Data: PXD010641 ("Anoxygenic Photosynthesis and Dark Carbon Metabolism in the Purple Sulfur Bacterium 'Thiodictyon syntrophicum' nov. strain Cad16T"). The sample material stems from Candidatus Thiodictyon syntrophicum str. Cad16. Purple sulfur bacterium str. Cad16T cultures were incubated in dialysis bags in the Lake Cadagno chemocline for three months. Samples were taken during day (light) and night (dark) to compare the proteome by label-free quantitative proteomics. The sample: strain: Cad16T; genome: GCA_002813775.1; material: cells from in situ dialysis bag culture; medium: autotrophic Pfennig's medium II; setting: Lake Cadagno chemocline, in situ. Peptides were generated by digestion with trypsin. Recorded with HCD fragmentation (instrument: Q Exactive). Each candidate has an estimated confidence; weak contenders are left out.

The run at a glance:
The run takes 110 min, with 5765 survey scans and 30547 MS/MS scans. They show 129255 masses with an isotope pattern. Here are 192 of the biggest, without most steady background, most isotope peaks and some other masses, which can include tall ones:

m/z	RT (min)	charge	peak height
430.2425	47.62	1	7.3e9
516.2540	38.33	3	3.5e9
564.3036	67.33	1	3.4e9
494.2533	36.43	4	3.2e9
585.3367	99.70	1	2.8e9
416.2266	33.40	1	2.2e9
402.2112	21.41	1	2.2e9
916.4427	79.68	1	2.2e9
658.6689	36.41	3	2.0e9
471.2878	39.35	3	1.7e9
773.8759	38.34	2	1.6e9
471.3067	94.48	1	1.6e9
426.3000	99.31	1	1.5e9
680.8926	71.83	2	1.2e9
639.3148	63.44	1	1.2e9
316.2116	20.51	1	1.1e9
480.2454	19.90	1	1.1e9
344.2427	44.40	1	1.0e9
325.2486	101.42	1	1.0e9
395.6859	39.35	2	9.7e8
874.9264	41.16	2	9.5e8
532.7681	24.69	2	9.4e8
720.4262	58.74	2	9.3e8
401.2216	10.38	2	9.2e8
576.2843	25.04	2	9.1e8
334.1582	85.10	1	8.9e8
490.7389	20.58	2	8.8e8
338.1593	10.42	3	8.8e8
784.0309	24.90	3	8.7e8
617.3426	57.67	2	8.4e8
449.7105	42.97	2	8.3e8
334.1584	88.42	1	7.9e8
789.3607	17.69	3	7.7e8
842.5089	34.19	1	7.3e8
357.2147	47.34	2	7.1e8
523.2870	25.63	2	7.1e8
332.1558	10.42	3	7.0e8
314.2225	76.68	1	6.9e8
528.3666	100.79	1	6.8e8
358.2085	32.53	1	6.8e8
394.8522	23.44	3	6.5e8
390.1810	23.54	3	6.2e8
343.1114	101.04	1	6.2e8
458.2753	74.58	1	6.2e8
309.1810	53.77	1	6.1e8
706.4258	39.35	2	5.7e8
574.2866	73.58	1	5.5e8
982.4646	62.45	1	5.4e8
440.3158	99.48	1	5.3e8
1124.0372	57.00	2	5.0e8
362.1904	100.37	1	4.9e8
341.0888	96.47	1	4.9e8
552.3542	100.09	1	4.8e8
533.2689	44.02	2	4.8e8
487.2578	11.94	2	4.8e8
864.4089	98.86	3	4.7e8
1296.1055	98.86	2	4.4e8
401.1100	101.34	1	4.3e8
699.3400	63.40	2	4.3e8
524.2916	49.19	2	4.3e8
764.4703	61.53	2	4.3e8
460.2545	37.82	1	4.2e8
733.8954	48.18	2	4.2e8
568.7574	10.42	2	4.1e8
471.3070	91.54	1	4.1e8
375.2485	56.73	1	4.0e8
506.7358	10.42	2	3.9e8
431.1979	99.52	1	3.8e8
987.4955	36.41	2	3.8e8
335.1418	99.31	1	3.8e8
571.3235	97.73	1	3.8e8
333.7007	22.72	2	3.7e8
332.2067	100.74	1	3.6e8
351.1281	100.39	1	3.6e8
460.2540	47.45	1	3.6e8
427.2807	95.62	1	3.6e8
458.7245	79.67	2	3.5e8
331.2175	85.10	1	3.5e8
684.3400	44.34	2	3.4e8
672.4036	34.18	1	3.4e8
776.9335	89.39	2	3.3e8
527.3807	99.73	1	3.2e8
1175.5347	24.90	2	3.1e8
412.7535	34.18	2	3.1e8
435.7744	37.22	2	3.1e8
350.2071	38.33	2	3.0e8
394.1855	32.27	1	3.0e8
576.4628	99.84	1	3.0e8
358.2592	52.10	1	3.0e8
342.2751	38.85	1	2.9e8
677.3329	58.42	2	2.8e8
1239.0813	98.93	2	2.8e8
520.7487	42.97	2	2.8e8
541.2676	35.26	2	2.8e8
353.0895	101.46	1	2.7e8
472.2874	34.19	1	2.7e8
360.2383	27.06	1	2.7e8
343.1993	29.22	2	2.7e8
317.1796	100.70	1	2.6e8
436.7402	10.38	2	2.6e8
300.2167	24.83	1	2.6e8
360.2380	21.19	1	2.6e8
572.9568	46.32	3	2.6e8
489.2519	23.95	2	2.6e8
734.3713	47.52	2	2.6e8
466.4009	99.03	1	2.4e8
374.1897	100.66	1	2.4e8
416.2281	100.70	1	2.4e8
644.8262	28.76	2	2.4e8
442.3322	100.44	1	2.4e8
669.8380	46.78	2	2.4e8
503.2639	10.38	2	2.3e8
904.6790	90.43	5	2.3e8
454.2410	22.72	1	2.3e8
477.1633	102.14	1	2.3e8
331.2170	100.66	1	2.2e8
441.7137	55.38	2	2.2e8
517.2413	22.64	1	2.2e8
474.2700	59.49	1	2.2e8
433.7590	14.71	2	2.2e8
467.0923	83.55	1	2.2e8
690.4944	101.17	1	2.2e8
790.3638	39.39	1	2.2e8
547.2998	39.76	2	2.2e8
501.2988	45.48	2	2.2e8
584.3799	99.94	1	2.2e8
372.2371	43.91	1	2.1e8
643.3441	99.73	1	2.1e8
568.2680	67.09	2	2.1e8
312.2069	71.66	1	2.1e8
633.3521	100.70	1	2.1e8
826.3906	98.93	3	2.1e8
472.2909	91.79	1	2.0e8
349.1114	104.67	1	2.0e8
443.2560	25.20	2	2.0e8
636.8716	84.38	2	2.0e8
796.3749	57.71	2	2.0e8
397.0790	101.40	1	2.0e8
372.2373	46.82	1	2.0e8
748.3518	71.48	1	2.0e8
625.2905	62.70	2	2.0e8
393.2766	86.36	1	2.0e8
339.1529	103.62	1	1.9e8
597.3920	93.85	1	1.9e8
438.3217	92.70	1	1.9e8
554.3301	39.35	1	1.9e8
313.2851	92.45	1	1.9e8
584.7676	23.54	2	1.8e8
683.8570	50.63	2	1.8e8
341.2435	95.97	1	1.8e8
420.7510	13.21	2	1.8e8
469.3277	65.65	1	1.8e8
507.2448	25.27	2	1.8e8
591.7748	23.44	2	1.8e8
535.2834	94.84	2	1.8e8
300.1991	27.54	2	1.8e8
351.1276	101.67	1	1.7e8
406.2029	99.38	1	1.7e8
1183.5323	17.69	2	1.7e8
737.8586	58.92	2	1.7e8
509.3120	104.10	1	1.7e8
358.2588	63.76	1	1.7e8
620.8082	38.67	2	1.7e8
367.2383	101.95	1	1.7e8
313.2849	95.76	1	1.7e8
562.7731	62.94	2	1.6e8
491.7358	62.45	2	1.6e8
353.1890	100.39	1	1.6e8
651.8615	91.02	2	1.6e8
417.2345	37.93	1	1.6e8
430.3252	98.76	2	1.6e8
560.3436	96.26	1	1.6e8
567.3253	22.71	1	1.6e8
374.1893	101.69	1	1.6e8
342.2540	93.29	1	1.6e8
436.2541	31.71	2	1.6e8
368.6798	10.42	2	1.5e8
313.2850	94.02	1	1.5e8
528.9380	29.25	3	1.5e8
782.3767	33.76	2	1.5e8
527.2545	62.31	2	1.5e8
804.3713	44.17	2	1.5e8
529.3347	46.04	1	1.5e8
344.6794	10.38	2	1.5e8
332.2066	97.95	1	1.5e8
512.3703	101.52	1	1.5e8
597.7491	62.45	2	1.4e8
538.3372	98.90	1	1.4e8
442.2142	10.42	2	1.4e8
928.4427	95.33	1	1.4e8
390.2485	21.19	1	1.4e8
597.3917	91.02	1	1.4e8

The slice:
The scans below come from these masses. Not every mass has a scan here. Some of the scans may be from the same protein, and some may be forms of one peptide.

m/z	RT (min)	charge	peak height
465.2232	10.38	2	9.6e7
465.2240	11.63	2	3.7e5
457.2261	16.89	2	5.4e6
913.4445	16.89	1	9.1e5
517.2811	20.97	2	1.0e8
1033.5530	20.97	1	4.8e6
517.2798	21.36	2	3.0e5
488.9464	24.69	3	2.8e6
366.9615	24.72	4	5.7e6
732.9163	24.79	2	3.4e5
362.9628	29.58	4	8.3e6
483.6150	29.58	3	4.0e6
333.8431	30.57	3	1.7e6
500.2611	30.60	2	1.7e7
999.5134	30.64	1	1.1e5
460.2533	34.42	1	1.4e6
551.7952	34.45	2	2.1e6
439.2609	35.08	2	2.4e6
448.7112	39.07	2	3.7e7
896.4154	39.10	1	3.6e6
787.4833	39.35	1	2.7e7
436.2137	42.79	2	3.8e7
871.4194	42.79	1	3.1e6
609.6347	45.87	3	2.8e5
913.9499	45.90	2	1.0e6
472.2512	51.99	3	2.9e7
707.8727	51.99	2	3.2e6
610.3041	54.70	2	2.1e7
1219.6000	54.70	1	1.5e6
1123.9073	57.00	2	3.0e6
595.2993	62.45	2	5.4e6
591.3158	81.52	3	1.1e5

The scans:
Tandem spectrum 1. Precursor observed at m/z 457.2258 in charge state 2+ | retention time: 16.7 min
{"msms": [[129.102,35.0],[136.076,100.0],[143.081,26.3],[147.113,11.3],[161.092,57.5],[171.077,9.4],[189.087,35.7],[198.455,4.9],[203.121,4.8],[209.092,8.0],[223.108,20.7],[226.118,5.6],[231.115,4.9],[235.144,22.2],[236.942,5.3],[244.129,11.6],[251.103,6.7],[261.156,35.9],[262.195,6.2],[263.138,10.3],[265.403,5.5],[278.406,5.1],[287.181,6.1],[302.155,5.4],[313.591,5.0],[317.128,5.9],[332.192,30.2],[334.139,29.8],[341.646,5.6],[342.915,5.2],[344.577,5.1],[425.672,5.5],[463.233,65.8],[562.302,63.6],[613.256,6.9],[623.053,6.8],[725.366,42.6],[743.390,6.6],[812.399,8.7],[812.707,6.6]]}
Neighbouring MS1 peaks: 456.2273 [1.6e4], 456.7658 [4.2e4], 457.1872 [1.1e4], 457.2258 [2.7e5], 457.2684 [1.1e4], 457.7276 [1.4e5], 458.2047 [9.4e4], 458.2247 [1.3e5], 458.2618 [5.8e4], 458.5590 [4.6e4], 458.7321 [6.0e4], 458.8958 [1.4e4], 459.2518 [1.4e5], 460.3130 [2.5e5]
Candidate: TSYVMANK
Confidence: confident
Explained peaks: 147.113 (y1) | 261.156 (y2) | 332.192 (y3) | 463.233 (y4) | 562.302 (y5) | 725.366 (y6) | 812.399 (y7) | 189.087 (b2) | 129.102 (y1-H2O) | 244.129 (y2-NH3) | 171.077 (b2-H2O) | 334.139 (b3-H2O) | 161.092 (a2) | 203.121 (VM-CO internal) | 223.108 (SY-CO internal) | 231.115 (VM internal) | 235.144 (YV-CO internal) | 251.103 (SY internal) | 263.138 (YV internal) | 302.155 (VMA internal) | 317.128 (MAN internal) | 136.076 (imm. Y)

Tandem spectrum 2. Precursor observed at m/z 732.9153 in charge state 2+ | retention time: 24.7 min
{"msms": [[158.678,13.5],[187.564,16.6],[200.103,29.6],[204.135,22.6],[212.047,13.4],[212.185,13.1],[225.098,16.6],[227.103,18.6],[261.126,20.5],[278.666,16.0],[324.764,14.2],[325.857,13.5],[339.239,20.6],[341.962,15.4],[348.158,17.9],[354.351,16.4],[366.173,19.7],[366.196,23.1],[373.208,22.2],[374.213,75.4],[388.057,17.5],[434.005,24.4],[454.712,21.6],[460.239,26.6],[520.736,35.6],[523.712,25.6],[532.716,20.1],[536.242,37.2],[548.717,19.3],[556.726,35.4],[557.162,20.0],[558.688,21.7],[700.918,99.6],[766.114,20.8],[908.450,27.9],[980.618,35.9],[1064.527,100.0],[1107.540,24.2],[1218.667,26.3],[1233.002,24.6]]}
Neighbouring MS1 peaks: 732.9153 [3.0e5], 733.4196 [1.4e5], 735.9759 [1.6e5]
Candidate: M(+15.99)LSHPLKPELVGK
Confidence: fairly confident
Explained peaks: 204.135 (y2) | 980.618 (y9) | 261.126 (b2) | 348.158 (b3) | 700.918 (precursor-CH4SO(2+))

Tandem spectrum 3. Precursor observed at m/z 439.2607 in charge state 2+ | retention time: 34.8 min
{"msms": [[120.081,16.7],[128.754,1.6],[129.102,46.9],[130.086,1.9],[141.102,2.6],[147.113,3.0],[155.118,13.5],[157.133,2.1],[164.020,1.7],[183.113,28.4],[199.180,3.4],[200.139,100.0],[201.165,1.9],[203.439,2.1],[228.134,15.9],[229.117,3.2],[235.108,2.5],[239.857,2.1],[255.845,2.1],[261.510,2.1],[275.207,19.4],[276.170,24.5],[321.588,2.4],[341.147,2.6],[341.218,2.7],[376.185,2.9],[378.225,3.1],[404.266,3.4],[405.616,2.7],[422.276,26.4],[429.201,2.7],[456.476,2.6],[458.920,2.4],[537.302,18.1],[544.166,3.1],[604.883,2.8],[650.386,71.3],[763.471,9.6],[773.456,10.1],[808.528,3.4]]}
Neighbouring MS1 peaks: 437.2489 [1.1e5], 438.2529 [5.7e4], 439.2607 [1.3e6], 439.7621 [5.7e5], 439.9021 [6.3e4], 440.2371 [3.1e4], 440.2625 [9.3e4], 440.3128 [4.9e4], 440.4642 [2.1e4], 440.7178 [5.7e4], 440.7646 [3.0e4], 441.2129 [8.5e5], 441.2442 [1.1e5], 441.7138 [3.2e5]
Candidate: NLLDFKK
Confidence: confident
Explained peaks: 147.113 (y1) | 275.207 (y2) | 422.276 (y3) | 537.302 (y4) | 650.386 (y5) | 763.471 (y6) | 228.134 (b2) | 341.218 (b3) | 129.102 (y1-H2O) | 130.086 (y1-NH3) | 404.266 (y3-H2O) | 200.139 (a2) | 229.117 (LD internal) | 276.170 (FK internal) | 376.185 (LDF internal) | 120.081 (imm. F)

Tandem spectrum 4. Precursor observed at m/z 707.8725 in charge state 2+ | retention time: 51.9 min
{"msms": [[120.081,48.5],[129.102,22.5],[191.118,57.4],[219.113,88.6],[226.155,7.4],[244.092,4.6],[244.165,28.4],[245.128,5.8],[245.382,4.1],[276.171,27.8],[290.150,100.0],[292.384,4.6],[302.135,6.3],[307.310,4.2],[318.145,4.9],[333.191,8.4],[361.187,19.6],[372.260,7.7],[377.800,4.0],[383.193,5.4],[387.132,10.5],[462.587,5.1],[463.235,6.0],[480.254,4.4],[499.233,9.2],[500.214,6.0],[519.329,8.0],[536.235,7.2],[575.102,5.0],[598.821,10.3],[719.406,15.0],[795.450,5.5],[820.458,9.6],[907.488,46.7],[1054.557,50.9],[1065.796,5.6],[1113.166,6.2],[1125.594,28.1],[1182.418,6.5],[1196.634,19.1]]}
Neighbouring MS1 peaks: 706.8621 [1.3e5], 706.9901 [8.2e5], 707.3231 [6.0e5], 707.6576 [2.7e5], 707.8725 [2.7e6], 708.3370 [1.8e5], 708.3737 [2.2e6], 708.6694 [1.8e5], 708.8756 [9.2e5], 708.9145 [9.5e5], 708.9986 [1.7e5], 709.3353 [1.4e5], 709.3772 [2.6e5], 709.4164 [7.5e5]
Candidate: AFAAFSTAEFKPK
Confidence: confident
Explained peaks: 244.165 (y2) | 372.260 (y3) | 519.329 (y4) | 719.406 (y6) | 820.458 (y7) | 907.488 (y8) | 1054.557 (y9) | 1125.594 (y10) | 1196.634 (y11) | 598.821 (y11(2+)) | 219.113 (b2) | 290.150 (b3) | 361.187 (b4) | 129.102 (y1-H2O) | 226.155 (y2-H2O) | 191.118 (a2) | 333.191 (a4) | 276.171 (FK internal) | 302.135 (TAE internal) | 120.081 (imm. F)

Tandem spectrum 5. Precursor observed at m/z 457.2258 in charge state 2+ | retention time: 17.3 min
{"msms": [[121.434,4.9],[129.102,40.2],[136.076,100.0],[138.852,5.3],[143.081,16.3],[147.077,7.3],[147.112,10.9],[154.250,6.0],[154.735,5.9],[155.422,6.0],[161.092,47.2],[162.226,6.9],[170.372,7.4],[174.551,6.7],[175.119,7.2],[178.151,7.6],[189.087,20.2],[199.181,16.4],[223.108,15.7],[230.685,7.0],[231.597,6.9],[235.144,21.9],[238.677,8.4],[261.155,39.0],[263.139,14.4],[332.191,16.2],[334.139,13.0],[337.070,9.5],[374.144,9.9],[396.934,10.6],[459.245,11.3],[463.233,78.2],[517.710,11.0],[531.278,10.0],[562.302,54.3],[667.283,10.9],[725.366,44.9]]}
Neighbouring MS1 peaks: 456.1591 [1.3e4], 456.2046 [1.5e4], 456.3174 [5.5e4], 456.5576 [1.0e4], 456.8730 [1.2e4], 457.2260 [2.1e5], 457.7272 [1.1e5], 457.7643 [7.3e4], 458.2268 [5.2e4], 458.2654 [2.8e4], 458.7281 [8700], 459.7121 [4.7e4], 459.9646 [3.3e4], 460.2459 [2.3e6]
The same precursor as scan 1. The peaks in common include that scan's b2, y1, y2, y3, y4, y5 and y6.
Candidate: TSYVMANK
Confidence: confident
Explained peaks: 147.112 (y1) | 261.155 (y2) | 332.191 (y3) | 463.233 (y4) | 562.302 (y5) | 725.366 (y6) | 189.087 (b2) | 129.102 (y1-H2O) | 334.139 (b3-H2O) | 161.092 (a2) | 235.144 (YV-CO internal) | 263.139 (YV internal) | 136.076 (imm. Y)

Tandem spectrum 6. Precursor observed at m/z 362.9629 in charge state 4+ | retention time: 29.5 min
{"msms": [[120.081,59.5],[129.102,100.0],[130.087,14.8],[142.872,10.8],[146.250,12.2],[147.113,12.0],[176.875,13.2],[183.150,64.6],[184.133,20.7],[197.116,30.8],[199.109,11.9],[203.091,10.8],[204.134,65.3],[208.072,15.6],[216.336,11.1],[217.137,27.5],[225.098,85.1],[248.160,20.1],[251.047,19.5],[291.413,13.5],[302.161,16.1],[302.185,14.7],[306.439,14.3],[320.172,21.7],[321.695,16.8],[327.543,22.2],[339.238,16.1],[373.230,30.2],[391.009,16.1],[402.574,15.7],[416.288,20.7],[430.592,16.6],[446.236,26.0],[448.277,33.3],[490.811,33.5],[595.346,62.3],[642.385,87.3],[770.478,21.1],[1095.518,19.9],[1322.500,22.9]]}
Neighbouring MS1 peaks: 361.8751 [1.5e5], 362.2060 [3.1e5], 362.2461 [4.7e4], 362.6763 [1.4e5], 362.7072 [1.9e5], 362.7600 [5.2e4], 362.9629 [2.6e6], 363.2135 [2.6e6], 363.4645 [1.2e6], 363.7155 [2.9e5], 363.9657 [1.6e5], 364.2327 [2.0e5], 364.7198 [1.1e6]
Candidate: MLSHPLKPELVGK
Confidence: confident
Explained peaks: 147.113 (y1) | 204.134 (y2) | 416.288 (y4) | 642.385 (y6) | 321.695 (y6(2+)) | 770.478 (y7) | 490.811 (y9(2+)) | 327.543 (y9(3+)) | 373.230 (y10(3+)) | 129.102 (y1-H2O) | 130.087 (y1-NH3) | 217.137 (a2) | 339.238 (PLK internal)

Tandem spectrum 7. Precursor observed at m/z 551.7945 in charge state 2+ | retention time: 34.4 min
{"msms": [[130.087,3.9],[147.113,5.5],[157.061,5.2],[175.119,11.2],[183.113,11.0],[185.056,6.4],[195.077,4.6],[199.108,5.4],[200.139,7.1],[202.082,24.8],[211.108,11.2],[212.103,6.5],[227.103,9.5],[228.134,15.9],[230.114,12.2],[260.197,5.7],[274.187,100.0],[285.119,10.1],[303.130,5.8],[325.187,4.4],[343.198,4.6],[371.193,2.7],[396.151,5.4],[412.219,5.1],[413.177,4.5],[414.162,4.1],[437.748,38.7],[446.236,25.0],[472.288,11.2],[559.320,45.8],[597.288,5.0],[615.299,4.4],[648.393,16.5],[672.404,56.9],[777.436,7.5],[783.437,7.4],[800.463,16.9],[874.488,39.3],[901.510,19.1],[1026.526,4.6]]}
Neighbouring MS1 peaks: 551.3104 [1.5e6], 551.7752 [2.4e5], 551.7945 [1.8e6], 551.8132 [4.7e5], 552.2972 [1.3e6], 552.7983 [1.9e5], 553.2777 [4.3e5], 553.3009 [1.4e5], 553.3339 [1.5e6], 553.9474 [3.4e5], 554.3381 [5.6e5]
Candidate: SNTQLIGDVR
Confidence: confident
Explained peaks: 175.119 (y1) | 274.187 (y2) | 446.236 (y4) | 559.320 (y5) | 672.404 (y6) | 800.463 (y7) | 901.510 (y8) | 202.082 (b2) | 303.130 (b3) | 783.437 (y7-NH3) | 185.056 (b2-NH3) | 285.119 (b3-H2O) | 413.177 (b4-H2O) | 414.162 (b4-NH3) | 212.103 (TQ-H2O internal) | 230.114 (TQ internal) | 325.187 (TQL-H2O internal) | 343.198 (TQL internal)

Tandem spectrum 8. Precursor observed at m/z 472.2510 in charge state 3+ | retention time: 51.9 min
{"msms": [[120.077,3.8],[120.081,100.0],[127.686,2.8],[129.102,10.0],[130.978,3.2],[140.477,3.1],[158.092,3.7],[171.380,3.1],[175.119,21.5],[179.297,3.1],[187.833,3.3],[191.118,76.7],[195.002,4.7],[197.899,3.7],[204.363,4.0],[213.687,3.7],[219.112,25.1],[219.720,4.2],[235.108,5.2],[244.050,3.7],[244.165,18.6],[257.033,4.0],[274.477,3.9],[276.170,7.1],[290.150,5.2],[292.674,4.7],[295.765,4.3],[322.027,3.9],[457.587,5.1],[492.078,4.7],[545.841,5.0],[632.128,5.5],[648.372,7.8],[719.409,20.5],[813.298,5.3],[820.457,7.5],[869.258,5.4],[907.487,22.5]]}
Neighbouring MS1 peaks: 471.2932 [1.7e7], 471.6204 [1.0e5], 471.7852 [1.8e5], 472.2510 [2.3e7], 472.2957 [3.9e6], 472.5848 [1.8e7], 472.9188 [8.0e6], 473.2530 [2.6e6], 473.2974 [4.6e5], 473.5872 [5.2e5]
The same neutral mass as scan 4, at another charge and at about the same time. Shared peaks include scan 4's b2, b3, y2, y6, y7 and y8.
Candidate: AFAAFSTAEFKPK
Confidence: confident
Explained peaks: 244.165 (y2) | 648.372 (y5) | 719.409 (y6) | 820.457 (y7) | 907.487 (y8) | 219.112 (b2) | 290.150 (b3) | 129.102 (y1-H2O) | 191.118 (a2) | 235.108 (FS internal) | 276.170 (FK internal) | 120.081 (imm. F)

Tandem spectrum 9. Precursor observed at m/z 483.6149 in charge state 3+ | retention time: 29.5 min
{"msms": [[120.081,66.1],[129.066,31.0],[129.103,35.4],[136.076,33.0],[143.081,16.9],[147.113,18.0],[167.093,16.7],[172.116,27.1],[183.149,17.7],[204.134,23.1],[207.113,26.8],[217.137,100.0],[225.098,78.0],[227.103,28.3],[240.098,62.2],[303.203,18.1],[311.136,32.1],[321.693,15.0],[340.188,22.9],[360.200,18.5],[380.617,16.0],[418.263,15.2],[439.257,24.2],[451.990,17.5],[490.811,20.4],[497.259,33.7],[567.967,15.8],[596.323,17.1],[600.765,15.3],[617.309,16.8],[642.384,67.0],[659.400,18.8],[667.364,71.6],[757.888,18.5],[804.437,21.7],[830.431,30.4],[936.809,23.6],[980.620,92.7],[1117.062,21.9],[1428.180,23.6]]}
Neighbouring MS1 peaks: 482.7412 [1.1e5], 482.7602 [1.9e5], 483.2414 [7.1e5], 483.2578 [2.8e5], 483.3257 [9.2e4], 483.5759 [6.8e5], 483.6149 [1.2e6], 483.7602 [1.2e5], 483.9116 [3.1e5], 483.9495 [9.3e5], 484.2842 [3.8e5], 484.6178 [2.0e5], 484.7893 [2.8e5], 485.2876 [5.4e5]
The same neutral mass as scan 6, in a different charge state and at about the same time. The peaks in common include that scan's y1, y2, y6, y6(2+) and y9(2+).
Candidate: MLSHPLKPELVGK
Confidence: confident
Explained peaks: 147.113 (y1) | 204.134 (y2) | 303.203 (y3) | 642.384 (y6) | 321.693 (y6(2+)) | 980.620 (y9) | 490.811 (y9(2+)) | 659.400 (y12(2+)) | 340.188 (b6(2+)) | 129.103 (y1-H2O) | 217.137 (a2) | 439.257 (PELV internal)

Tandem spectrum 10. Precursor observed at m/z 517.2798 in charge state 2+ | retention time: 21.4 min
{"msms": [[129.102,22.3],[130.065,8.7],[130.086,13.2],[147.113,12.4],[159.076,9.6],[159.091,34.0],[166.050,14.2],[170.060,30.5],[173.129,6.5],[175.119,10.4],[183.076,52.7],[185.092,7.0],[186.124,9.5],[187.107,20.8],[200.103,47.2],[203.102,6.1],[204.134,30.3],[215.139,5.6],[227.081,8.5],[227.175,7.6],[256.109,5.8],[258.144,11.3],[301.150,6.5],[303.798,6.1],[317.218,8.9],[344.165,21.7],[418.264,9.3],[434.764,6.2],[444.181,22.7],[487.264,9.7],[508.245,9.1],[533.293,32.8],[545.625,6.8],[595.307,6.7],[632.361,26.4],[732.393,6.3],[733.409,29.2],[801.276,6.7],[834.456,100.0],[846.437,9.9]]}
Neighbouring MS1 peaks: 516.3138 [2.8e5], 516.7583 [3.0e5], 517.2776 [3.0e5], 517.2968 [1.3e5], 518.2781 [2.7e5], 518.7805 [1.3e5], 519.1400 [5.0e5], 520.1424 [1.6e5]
Candidate: AQTTVDTLGK
Confidence: confident
Explained peaks: 147.113 (y1) | 204.134 (y2) | 317.218 (y3) | 418.264 (y4) | 533.293 (y5) | 632.361 (y6) | 733.409 (y7) | 834.456 (y8) | 200.103 (b2) | 301.150 (b3) | 129.102 (y1-H2O) | 130.086 (y1-NH3) | 186.124 (y2-H2O) | 187.107 (y2-NH3) | 258.144 (y5-H2O(2+)) | 183.076 (b2-NH3) | 185.092 (TT-H2O internal) | 203.102 (TT internal) | 215.139 (TL internal)

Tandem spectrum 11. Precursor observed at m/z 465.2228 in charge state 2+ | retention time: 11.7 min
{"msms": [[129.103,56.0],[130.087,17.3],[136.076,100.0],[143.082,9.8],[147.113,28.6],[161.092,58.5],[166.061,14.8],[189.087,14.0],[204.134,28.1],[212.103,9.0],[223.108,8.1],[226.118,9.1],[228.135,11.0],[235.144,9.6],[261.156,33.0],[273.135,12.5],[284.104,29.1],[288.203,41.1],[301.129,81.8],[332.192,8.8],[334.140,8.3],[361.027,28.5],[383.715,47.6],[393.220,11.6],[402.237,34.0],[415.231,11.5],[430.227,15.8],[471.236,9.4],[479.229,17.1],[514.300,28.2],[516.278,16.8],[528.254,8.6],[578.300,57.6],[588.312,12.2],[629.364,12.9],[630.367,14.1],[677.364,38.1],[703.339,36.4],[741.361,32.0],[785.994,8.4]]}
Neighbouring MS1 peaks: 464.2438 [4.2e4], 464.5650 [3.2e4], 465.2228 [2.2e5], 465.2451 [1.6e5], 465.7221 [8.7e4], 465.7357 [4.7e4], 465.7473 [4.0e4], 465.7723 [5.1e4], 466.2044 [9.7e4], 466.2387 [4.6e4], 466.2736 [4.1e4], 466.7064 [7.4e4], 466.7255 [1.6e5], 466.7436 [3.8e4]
Compared with scan 1, this peptide measures about 15.99 Da heavier. The peaks in common include that scan's b2, y1, y2 and y3. Moved by the same mass: that scan's y4 to 479.229, y5 to 578.300, y6 to 741.361.
Candidate: TSYVM(+15.99)ANK
Confidence: confident
Explained peaks: 147.113 (y1) | 261.156 (y2) | 332.192 (y3) | 479.229 (y4) | 578.300 (y5) | 741.361 (y6) | 189.087 (b2) | 129.103 (y1-H2O) | 130.087 (y1-NH3) | 415.231 (y4-CH4SO) | 514.300 (y5-CH4SO) | 677.364 (y6-CH4SO) | 334.140 (b3-H2O) | 161.092 (a2) | 136.076 (imm. Y)

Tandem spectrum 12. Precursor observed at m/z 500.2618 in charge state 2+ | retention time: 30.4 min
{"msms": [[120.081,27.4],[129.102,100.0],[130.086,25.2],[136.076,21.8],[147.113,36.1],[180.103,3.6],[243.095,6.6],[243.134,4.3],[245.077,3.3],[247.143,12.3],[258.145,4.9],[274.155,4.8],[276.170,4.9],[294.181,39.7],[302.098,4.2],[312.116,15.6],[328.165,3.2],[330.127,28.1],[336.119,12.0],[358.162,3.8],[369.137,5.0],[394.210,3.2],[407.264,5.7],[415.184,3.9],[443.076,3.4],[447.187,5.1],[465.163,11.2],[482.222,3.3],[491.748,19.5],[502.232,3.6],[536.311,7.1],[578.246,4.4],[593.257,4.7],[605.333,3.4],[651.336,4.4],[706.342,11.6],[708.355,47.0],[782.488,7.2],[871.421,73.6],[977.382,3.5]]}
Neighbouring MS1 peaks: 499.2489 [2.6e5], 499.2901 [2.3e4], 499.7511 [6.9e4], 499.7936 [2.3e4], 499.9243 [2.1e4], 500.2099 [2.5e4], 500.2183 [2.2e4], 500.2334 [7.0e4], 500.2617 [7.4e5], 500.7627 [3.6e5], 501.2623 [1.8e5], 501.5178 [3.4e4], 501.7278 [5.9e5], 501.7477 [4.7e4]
Candidate: KYGDELFK
Confidence: confident
Explained peaks: 147.113 (y1) | 294.181 (y2) | 407.264 (y3) | 536.311 (y4) | 651.336 (y5) | 708.355 (y6) | 871.421 (y7) | 593.257 (b5) | 706.342 (b6) | 129.102 (y1-H2O) | 130.086 (y1-NH3) | 276.170 (y2-H2O) | 274.155 (b2-H2O) | 447.187 (b4-NH3) | 491.748 (precursor-NH3(2+)) | 243.134 (EL internal) | 245.077 (DE internal) | 302.098 (GDE internal) | 336.119 (YGD internal) | 358.162 (DEL internal) | 415.184 (GDEL internal) | 465.163 (YGDE internal) | 120.081 (imm. F) | 136.076 (imm. Y)

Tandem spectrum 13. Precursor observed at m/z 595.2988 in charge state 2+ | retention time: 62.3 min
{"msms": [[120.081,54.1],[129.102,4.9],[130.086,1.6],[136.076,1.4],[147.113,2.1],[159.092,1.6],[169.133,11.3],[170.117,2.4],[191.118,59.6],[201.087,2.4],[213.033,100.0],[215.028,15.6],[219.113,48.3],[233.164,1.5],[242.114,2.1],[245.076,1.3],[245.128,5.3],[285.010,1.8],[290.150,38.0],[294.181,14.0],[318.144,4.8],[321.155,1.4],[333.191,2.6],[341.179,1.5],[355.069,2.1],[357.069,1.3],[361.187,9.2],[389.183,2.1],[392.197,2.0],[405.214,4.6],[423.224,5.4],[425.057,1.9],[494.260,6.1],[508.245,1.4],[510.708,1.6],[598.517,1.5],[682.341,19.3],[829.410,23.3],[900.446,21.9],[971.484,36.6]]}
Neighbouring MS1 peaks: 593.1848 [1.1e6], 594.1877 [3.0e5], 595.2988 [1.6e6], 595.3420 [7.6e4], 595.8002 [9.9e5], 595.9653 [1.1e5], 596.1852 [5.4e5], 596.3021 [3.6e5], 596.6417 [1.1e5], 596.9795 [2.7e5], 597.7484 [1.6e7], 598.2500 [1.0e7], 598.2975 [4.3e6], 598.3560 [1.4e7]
Compared with scan 4, the neutral mass is about 225.15 Da lighter. Shared peaks include that scan's b2, b3 and b4. Shifted by that mass: scan 4's y3 to 147.113 (y1 here), y4 to 294.181 (y2 here), y6 to 494.260 (y4 here), y8 to 682.341 (y6 here), y9 to 829.410 (y7 here).
Candidate: AFAAFSTAEFK
Confidence: confident
Explained peaks: 147.113 (y1) | 294.181 (y2) | 423.224 (y3) | 494.260 (y4) | 682.341 (y6) | 829.410 (y7) | 900.446 (y8) | 971.484 (y9) | 219.113 (b2) | 290.150 (b3) | 361.187 (b4) | 129.102 (y1-H2O) | 130.086 (y1-NH3) | 405.214 (y3-H2O) | 191.118 (a2) | 333.191 (a4) | 201.087 (AE internal) | 120.081 (imm. F)

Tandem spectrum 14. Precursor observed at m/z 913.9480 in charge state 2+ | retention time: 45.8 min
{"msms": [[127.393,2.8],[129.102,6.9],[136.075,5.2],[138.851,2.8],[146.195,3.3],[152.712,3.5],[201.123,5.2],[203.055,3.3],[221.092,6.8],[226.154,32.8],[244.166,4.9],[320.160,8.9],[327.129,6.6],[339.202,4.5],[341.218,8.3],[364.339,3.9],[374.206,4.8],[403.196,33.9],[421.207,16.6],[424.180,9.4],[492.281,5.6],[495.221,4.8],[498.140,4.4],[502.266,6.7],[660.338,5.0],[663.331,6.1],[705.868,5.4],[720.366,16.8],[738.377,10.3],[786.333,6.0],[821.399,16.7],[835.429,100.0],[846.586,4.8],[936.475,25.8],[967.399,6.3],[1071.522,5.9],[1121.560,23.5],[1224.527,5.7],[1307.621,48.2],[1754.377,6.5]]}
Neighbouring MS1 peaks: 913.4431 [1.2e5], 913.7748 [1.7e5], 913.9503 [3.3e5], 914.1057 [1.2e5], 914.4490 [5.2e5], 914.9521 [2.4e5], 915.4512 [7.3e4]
Candidate: YGVTVGEGQTPPGGDAPKP
Confidence: confident
Explained peaks: 244.166 (y2) | 341.218 (y3) | 738.377 (y8) | 835.429 (y9) | 936.475 (y10) | 1121.560 (y12) | 1307.621 (y14) | 221.092 (b2) | 320.160 (b3) | 421.207 (b4) | 226.154 (y2-H2O) | 720.366 (y8-H2O) | 403.196 (b4-H2O) | 502.266 (b5-H2O) | 201.123 (VT internal) | 327.129 (PGGD internal) | 424.180 (PPGGD internal) | 495.221 (PPGGDA internal) | 136.075 (imm. Y)

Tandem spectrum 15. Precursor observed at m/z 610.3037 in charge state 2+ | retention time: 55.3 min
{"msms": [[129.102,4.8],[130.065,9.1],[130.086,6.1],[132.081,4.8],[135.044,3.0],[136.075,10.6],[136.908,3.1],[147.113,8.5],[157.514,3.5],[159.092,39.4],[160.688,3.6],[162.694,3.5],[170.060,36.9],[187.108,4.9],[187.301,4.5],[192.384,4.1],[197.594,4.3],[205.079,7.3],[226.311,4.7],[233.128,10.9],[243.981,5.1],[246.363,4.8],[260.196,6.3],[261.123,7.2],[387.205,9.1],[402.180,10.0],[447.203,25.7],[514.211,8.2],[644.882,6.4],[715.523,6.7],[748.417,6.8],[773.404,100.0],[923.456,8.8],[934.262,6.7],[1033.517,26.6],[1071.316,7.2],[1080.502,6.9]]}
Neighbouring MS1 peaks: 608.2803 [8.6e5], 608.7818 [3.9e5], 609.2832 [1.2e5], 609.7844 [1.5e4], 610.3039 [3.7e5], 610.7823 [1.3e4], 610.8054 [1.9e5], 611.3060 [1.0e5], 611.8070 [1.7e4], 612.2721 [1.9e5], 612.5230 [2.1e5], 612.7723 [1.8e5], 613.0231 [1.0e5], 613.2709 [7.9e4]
Candidate: WPYPGTEEIK
Confidence: fairly confident
Explained peaks: 147.113 (y1) | 260.196 (y2) | 773.404 (y7) | 387.205 (y7(2+)) | 1033.517 (y9) | 447.203 (b3) | 129.102 (y1-H2O) | 130.086 (y1-NH3) | 233.128 (PY-CO internal) | 261.123 (PY internal) | 514.211 (PGTEE internal) | 136.075 (imm. Y) | 159.092 (imm. W)

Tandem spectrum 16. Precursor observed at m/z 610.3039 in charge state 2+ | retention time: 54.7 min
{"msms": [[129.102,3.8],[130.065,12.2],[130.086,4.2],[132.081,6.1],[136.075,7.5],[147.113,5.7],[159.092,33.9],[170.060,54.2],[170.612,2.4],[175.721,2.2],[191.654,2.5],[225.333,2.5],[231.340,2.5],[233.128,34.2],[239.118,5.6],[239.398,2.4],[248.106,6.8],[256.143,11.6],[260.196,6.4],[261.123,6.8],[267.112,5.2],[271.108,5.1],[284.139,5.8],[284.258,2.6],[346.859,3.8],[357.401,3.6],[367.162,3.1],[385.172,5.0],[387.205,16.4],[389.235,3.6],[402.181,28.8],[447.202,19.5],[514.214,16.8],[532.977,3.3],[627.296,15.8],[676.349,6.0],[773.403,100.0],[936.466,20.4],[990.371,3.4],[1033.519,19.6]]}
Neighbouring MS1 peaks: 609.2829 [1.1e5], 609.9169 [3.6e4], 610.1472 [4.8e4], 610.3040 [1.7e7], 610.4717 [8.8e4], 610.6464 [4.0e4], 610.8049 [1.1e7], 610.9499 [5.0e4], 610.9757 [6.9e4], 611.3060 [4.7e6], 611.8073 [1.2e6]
The same precursor as scan 15. Recurring here: that scan's b3, y1, y2, y7, y7(2+) and y9.
Candidate: WPYPGTEEIK
Confidence: confident
Explained peaks: 147.113 (y1) | 260.196 (y2) | 389.235 (y3) | 676.349 (y6) | 773.403 (y7) | 387.205 (y7(2+)) | 936.466 (y8) | 1033.519 (y9) | 284.139 (b2) | 447.202 (b3) | 129.102 (y1-H2O) | 130.086 (y1-NH3) | 256.143 (a2) | 233.128 (PY-CO internal) | 261.123 (PY internal) | 385.172 (PGTE internal) | 514.214 (PGTEE internal) | 627.296 (PGTEEI internal) | 136.075 (imm. Y) | 159.092 (imm. W)

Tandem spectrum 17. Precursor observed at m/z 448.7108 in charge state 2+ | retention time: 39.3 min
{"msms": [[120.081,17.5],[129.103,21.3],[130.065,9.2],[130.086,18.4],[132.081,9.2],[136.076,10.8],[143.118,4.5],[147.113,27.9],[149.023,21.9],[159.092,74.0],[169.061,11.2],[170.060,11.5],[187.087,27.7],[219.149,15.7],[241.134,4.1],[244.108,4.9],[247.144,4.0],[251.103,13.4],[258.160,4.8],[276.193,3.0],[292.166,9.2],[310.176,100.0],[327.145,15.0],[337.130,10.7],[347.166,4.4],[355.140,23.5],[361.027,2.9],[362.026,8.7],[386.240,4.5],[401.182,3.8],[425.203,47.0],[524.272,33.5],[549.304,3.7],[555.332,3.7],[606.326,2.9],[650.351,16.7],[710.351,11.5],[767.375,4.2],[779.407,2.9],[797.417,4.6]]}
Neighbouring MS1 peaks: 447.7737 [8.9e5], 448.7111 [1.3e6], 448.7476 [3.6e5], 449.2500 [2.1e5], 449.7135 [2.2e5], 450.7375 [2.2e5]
Candidate: EGWVDYK
Confidence: confident
Explained peaks: 147.113 (y1) | 310.176 (y2) | 425.203 (y3) | 524.272 (y4) | 710.351 (y5) | 767.375 (y6) | 129.103 (y1-H2O) | 130.086 (y1-NH3) | 292.166 (y2-H2O) | 347.166 (y5-NH3(2+)) | 169.061 (b2-H2O) | 355.140 (b3-H2O) | 244.108 (GW internal) | 401.182 (WVD internal) | 136.076 (imm. Y) | 159.092 (imm. W)

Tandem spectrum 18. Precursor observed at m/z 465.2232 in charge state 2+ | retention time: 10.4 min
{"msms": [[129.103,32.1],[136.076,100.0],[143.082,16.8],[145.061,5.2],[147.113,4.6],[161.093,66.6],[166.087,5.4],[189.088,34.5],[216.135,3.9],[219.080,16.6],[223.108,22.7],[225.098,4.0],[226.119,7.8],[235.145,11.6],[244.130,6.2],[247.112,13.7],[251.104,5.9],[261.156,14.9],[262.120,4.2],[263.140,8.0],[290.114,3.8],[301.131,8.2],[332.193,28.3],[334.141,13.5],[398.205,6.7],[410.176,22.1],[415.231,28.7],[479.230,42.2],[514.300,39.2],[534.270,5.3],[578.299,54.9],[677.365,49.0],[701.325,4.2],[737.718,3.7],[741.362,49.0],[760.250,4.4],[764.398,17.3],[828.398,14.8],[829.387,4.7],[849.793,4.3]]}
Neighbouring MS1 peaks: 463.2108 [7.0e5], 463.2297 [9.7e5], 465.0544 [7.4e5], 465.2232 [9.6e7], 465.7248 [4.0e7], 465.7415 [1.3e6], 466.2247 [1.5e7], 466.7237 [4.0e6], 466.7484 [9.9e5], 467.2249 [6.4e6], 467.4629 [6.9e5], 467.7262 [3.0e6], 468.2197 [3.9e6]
Same precursor as scan 11. The peaks in common include that scan's b2, y1, y2, y3, y4, y5 and y6.
Candidate: TSYVM(+15.99)ANK
Confidence: confident
Explained peaks: 147.113 (y1) | 261.156 (y2) | 332.193 (y3) | 479.230 (y4) | 578.299 (y5) | 741.362 (y6) | 828.398 (y7) | 189.088 (b2) | 129.103 (y1-H2O) | 244.130 (y2-NH3) | 415.231 (y4-CH4SO) | 514.300 (y5-CH4SO) | 677.365 (y6-CH4SO) | 764.398 (y7-CH4SO) | 334.141 (b3-H2O) | 161.093 (a2) | 219.080 (M(+15.99)A internal) | 223.108 (SY-CO internal) | 235.145 (YV-CO internal) | 247.112 (VM(+15.99) internal) | 251.104 (SY internal) | 263.140 (YV internal) | 410.176 (YVM(+15.99) internal) | 136.076 (imm. Y)

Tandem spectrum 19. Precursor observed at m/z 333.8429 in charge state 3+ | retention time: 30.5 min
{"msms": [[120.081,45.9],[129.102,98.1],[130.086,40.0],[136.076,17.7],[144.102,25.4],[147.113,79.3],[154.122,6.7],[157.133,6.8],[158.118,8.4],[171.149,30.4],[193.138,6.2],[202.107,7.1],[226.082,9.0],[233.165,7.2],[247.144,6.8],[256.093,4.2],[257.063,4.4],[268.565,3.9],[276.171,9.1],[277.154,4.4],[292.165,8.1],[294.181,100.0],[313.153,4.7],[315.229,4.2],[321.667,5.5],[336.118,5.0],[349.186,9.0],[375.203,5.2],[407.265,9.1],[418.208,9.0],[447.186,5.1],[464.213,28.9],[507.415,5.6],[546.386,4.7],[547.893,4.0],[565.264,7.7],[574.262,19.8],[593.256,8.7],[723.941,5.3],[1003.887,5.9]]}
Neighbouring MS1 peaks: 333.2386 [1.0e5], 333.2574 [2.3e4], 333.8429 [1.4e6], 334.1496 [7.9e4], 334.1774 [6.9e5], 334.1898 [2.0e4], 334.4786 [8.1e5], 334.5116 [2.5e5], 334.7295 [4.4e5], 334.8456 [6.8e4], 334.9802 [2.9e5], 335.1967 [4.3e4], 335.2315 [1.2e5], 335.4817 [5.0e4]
The same neutral mass as scan 12, at another charge and at about the same time. Shared peaks include scan 12's b5, y1, y2 and y3.
Candidate: KYGDELFK
Confidence: confident
Explained peaks: 147.113 (y1) | 294.181 (y2) | 407.265 (y3) | 292.165 (b2) | 349.186 (b3) | 464.213 (b4) | 593.256 (b5) | 129.102 (y1-H2O) | 130.086 (y1-NH3) | 276.171 (y2-H2O) | 277.154 (y2-NH3) | 447.186 (b4-NH3) | 565.264 (a5) | 336.118 (YGD internal) | 120.081 (imm. F) | 136.076 (imm. Y)

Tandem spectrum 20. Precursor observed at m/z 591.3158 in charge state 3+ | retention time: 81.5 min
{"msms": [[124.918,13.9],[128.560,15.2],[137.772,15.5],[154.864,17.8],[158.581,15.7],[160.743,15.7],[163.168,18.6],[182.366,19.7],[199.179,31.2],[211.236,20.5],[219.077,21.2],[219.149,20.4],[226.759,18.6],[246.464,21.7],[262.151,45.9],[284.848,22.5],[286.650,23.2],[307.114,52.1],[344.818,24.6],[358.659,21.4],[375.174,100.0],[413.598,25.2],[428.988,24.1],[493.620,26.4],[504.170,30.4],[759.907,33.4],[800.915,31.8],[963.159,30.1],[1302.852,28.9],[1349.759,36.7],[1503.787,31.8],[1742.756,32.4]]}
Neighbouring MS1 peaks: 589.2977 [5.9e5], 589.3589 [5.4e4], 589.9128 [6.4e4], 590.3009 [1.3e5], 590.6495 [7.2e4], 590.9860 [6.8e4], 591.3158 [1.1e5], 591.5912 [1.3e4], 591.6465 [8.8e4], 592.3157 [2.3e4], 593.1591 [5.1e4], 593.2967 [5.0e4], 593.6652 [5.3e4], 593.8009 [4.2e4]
Candidate: unknown

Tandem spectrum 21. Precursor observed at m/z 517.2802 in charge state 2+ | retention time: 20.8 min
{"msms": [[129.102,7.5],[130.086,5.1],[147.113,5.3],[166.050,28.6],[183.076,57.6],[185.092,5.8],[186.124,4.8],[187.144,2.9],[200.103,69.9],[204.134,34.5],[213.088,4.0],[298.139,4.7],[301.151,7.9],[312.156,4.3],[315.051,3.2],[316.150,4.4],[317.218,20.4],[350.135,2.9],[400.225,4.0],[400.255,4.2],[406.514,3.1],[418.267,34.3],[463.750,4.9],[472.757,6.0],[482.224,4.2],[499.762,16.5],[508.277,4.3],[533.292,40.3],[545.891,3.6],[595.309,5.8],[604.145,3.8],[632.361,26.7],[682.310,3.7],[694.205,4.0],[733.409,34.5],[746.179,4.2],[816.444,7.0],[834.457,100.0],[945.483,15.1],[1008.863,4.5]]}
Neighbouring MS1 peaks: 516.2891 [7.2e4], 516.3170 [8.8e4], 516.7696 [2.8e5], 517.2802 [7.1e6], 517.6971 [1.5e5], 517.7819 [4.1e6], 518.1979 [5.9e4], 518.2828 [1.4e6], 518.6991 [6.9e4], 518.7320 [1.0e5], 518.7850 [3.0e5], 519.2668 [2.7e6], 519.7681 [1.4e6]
The same precursor as scan 10. Shared peaks include that scan's y1, y2, y3, y4, y5, y6, y7 and y8.
Candidate: AQTTVDTLGK
Confidence: confident
Explained peaks: 147.113 (y1) | 204.134 (y2) | 317.218 (y3) | 418.267 (y4) | 533.292 (y5) | 632.361 (y6) | 733.409 (y7) | 834.457 (y8) | 200.103 (b2) | 301.151 (b3) | 129.102 (y1-H2O) | 130.086 (y1-NH3) | 186.124 (y2-H2O) | 400.255 (y4-H2O) | 816.444 (y8-H2O) | 945.483 (y9-NH3) | 472.757 (y9-H2O(2+)) | 183.076 (b2-NH3) | 508.277 (precursor-H2O(2+)) | 298.139 (TVD-H2O internal) | 316.150 (TVD internal)

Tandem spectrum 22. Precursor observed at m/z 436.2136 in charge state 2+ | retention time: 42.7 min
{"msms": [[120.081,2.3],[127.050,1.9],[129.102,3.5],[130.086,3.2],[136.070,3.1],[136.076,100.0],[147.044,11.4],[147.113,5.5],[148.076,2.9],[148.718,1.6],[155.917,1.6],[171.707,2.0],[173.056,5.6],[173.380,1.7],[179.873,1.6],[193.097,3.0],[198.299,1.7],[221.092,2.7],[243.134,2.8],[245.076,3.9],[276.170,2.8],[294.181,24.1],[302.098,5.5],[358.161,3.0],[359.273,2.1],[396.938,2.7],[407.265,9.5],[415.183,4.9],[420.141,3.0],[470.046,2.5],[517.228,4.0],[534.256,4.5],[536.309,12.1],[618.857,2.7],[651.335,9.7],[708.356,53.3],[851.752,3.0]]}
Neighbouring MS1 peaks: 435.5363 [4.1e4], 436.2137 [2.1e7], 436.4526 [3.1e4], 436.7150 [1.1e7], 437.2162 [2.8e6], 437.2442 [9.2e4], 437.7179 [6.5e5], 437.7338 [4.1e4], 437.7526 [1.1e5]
Compared with scan 19, the neutral mass is about 128.09 Da lighter. The peaks in common include scan 19's y1, y2 and y3. Shifted by that mass: that scan's b3 to 221.092 (b2 here).
Candidate: YGDELFK
Confidence: confident
Explained peaks: 147.113 (y1) | 294.181 (y2) | 407.265 (y3) | 536.309 (y4) | 651.335 (y5) | 708.356 (y6) | 221.092 (b2) | 129.102 (y1-H2O) | 130.086 (y1-NH3) | 276.170 (y2-H2O) | 193.097 (a2) | 173.056 (GD internal) | 243.134 (EL internal) | 245.076 (DE internal) | 302.098 (GDE internal) | 358.161 (DEL internal) | 415.183 (GDEL internal) | 120.081 (imm. F) | 136.076 (imm. Y)

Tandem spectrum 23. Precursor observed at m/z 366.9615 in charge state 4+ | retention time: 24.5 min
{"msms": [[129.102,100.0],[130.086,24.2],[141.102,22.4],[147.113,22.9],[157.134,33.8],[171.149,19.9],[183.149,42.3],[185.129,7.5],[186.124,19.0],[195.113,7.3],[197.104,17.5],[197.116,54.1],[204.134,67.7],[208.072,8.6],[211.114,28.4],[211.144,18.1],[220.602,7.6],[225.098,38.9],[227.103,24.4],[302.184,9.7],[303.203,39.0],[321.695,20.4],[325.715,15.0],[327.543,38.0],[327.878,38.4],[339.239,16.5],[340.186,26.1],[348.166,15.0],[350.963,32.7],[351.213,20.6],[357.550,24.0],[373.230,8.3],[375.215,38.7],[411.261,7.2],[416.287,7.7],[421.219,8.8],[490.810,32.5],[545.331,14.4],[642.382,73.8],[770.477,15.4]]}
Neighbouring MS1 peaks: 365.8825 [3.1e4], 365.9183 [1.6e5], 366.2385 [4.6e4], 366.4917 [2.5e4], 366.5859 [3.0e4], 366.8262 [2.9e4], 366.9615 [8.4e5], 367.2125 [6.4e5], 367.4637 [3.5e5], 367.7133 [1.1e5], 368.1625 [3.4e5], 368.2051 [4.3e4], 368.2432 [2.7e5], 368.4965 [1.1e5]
Against scan 9, the neutral mass is about 15.99 Da heavier. Shared peaks include scan 9's y1, y2, y3, y6, y6(2+) and y9(2+).
Candidate: M(+15.99)LSHPLKPELVGK
Confidence: confident
Explained peaks: 147.113 (y1) | 204.134 (y2) | 303.203 (y3) | 416.287 (y4) | 545.331 (y5) | 642.382 (y6) | 321.695 (y6(2+)) | 770.477 (y7) | 490.810 (y9(2+)) | 327.543 (y9(3+)) | 373.230 (y10(3+)) | 129.102 (y1-H2O) | 130.086 (y1-NH3) | 186.124 (y2-H2O) | 421.219 (b4-CH4SO) | 350.963 (precursor-CH4SO(4+)) | 339.239 (PLK internal) | 340.186 (PEL internal) | 327.878 (y9(3+) iso1) | 351.213 (precursor-CH4SO(4+) iso1)

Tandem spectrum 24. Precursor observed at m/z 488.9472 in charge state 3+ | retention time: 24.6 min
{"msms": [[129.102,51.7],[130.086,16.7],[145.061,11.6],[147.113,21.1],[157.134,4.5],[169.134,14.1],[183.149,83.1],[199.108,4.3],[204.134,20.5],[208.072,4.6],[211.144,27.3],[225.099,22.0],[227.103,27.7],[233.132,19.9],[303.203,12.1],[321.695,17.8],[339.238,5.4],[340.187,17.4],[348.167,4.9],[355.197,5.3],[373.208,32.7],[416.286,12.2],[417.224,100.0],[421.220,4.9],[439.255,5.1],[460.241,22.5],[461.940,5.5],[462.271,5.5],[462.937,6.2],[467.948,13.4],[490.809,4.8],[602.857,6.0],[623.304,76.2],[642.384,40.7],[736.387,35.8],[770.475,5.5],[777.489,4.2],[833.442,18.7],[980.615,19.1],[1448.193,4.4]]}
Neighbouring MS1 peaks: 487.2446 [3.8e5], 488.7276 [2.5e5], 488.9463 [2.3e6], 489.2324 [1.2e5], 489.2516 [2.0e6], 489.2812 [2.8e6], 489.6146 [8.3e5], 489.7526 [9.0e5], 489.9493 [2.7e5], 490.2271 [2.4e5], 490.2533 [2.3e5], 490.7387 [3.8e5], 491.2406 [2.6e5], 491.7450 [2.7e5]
Same neutral mass as scan 23, at another charge and at about the same time. The peaks in common include that scan's y1, y2, y3, y4, y6, y6(2+), y7 and y9(2+).
Candidate: M(+15.99)LSHPLKPELVGK
Confidence: confident
Explained peaks: 147.113 (y1) | 204.134 (y2) | 303.203 (y3) | 416.286 (y4) | 642.384 (y6) | 321.695 (y6(2+)) | 770.475 (y7) | 980.615 (y9) | 490.809 (y9(2+)) | 602.857 (y11(2+)) | 129.102 (y1-H2O) | 130.086 (y1-NH3) | 421.220 (b4-CH4SO) | 233.132 (a2) | 339.238 (PLK internal) | 340.187 (PEL internal) | 355.197 (KPE internal) | 439.255 (PELV internal)

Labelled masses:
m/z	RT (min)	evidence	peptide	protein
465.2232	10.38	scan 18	TSYVM(+15.99)ANK	Histidine kinase (A0A2K8U5M2)
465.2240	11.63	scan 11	TSYVM(+15.99)ANK	Histidine kinase (A0A2K8U5M2)
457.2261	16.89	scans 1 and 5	TSYVMANK	Histidine kinase (A0A2K8U5M2)
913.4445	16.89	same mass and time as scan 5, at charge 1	TSYVMANK	Histidine kinase (A0A2K8U5M2)
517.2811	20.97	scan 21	AQTTVDTLGK	Histidine kinase (A0A2K8U5M2)
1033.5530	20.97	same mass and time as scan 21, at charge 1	AQTTVDTLGK	Histidine kinase (A0A2K8U5M2)
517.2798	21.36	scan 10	AQTTVDTLGK	Histidine kinase (A0A2K8U5M2)
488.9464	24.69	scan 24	M(+15.99)LSHPLKPELVGK	Histidine kinase (A0A2K8U5M2)
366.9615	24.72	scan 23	M(+15.99)LSHPLKPELVGK	Histidine kinase (A0A2K8U5M2)
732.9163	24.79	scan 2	M(+15.99)LSHPLKPELVGK	Histidine kinase (A0A2K8U5M2)
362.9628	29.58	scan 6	MLSHPLKPELVGK	Histidine kinase (A0A2K8U5M2)
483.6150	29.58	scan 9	MLSHPLKPELVGK	Histidine kinase (A0A2K8U5M2)
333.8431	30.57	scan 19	KYGDELFK	Histidine kinase (A0A2K8U5M2)
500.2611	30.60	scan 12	KYGDELFK	Histidine kinase (A0A2K8U5M2)
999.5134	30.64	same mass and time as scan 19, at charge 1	KYGDELFK	Histidine kinase (A0A2K8U5M2)
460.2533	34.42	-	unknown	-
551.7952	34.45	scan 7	SNTQLIGDVR	Uncharacterized protein (A0A2K8U584)
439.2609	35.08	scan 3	NLLDFKK	Histidine kinase (A0A2K8U5M2)
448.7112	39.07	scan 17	EGWVDYK	Histidine kinase (A0A2K8U5M2)
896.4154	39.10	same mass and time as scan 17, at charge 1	EGWVDYK	Histidine kinase (A0A2K8U5M2)
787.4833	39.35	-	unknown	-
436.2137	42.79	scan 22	YGDELFK	Histidine kinase (A0A2K8U5M2)
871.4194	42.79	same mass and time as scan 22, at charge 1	YGDELFK	Histidine kinase (A0A2K8U5M2)
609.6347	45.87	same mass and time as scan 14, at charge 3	YGVTVGEGQTPPGGDAPKP	Uncharacterized protein (A0A2K8U584)
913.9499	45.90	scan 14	YGVTVGEGQTPPGGDAPKP	Uncharacterized protein (A0A2K8U584)
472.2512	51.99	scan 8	AFAAFSTAEFKPK	Histidine kinase (A0A2K8U5M2)
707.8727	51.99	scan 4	AFAAFSTAEFKPK	Histidine kinase (A0A2K8U5M2)
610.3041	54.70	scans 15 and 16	WPYPGTEEIK	Histidine kinase (A0A2K8U5M2)
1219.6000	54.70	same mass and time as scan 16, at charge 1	WPYPGTEEIK	Histidine kinase (A0A2K8U5M2)
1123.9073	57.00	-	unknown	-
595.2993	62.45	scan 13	AFAAFSTAEFK	Histidine kinase (A0A2K8U5M2)
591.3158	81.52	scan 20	unknown	-

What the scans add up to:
- Scans 1, 2, 3, 4, 5, 6, 8, 9, 10, 11, 12, 13, 15, 16, 17, 18, 19, 21, 22, 23 and 24: 10 peptides of Histidine kinase (THSYN_07935, A0A2K8U5M2, Candidatus Thiodictyon). These scans cover residues 39-48, 51-63, 76-102, 113-129 and 132-139 of its 150 residues.
- Scans 7 and 14: 2 peptides of Uncharacterized protein (THSYN_07185, A0A2K8U584, Candidatus Thiodictyon). These scans cover residues 21-30 and 72-90 of its 90 residues.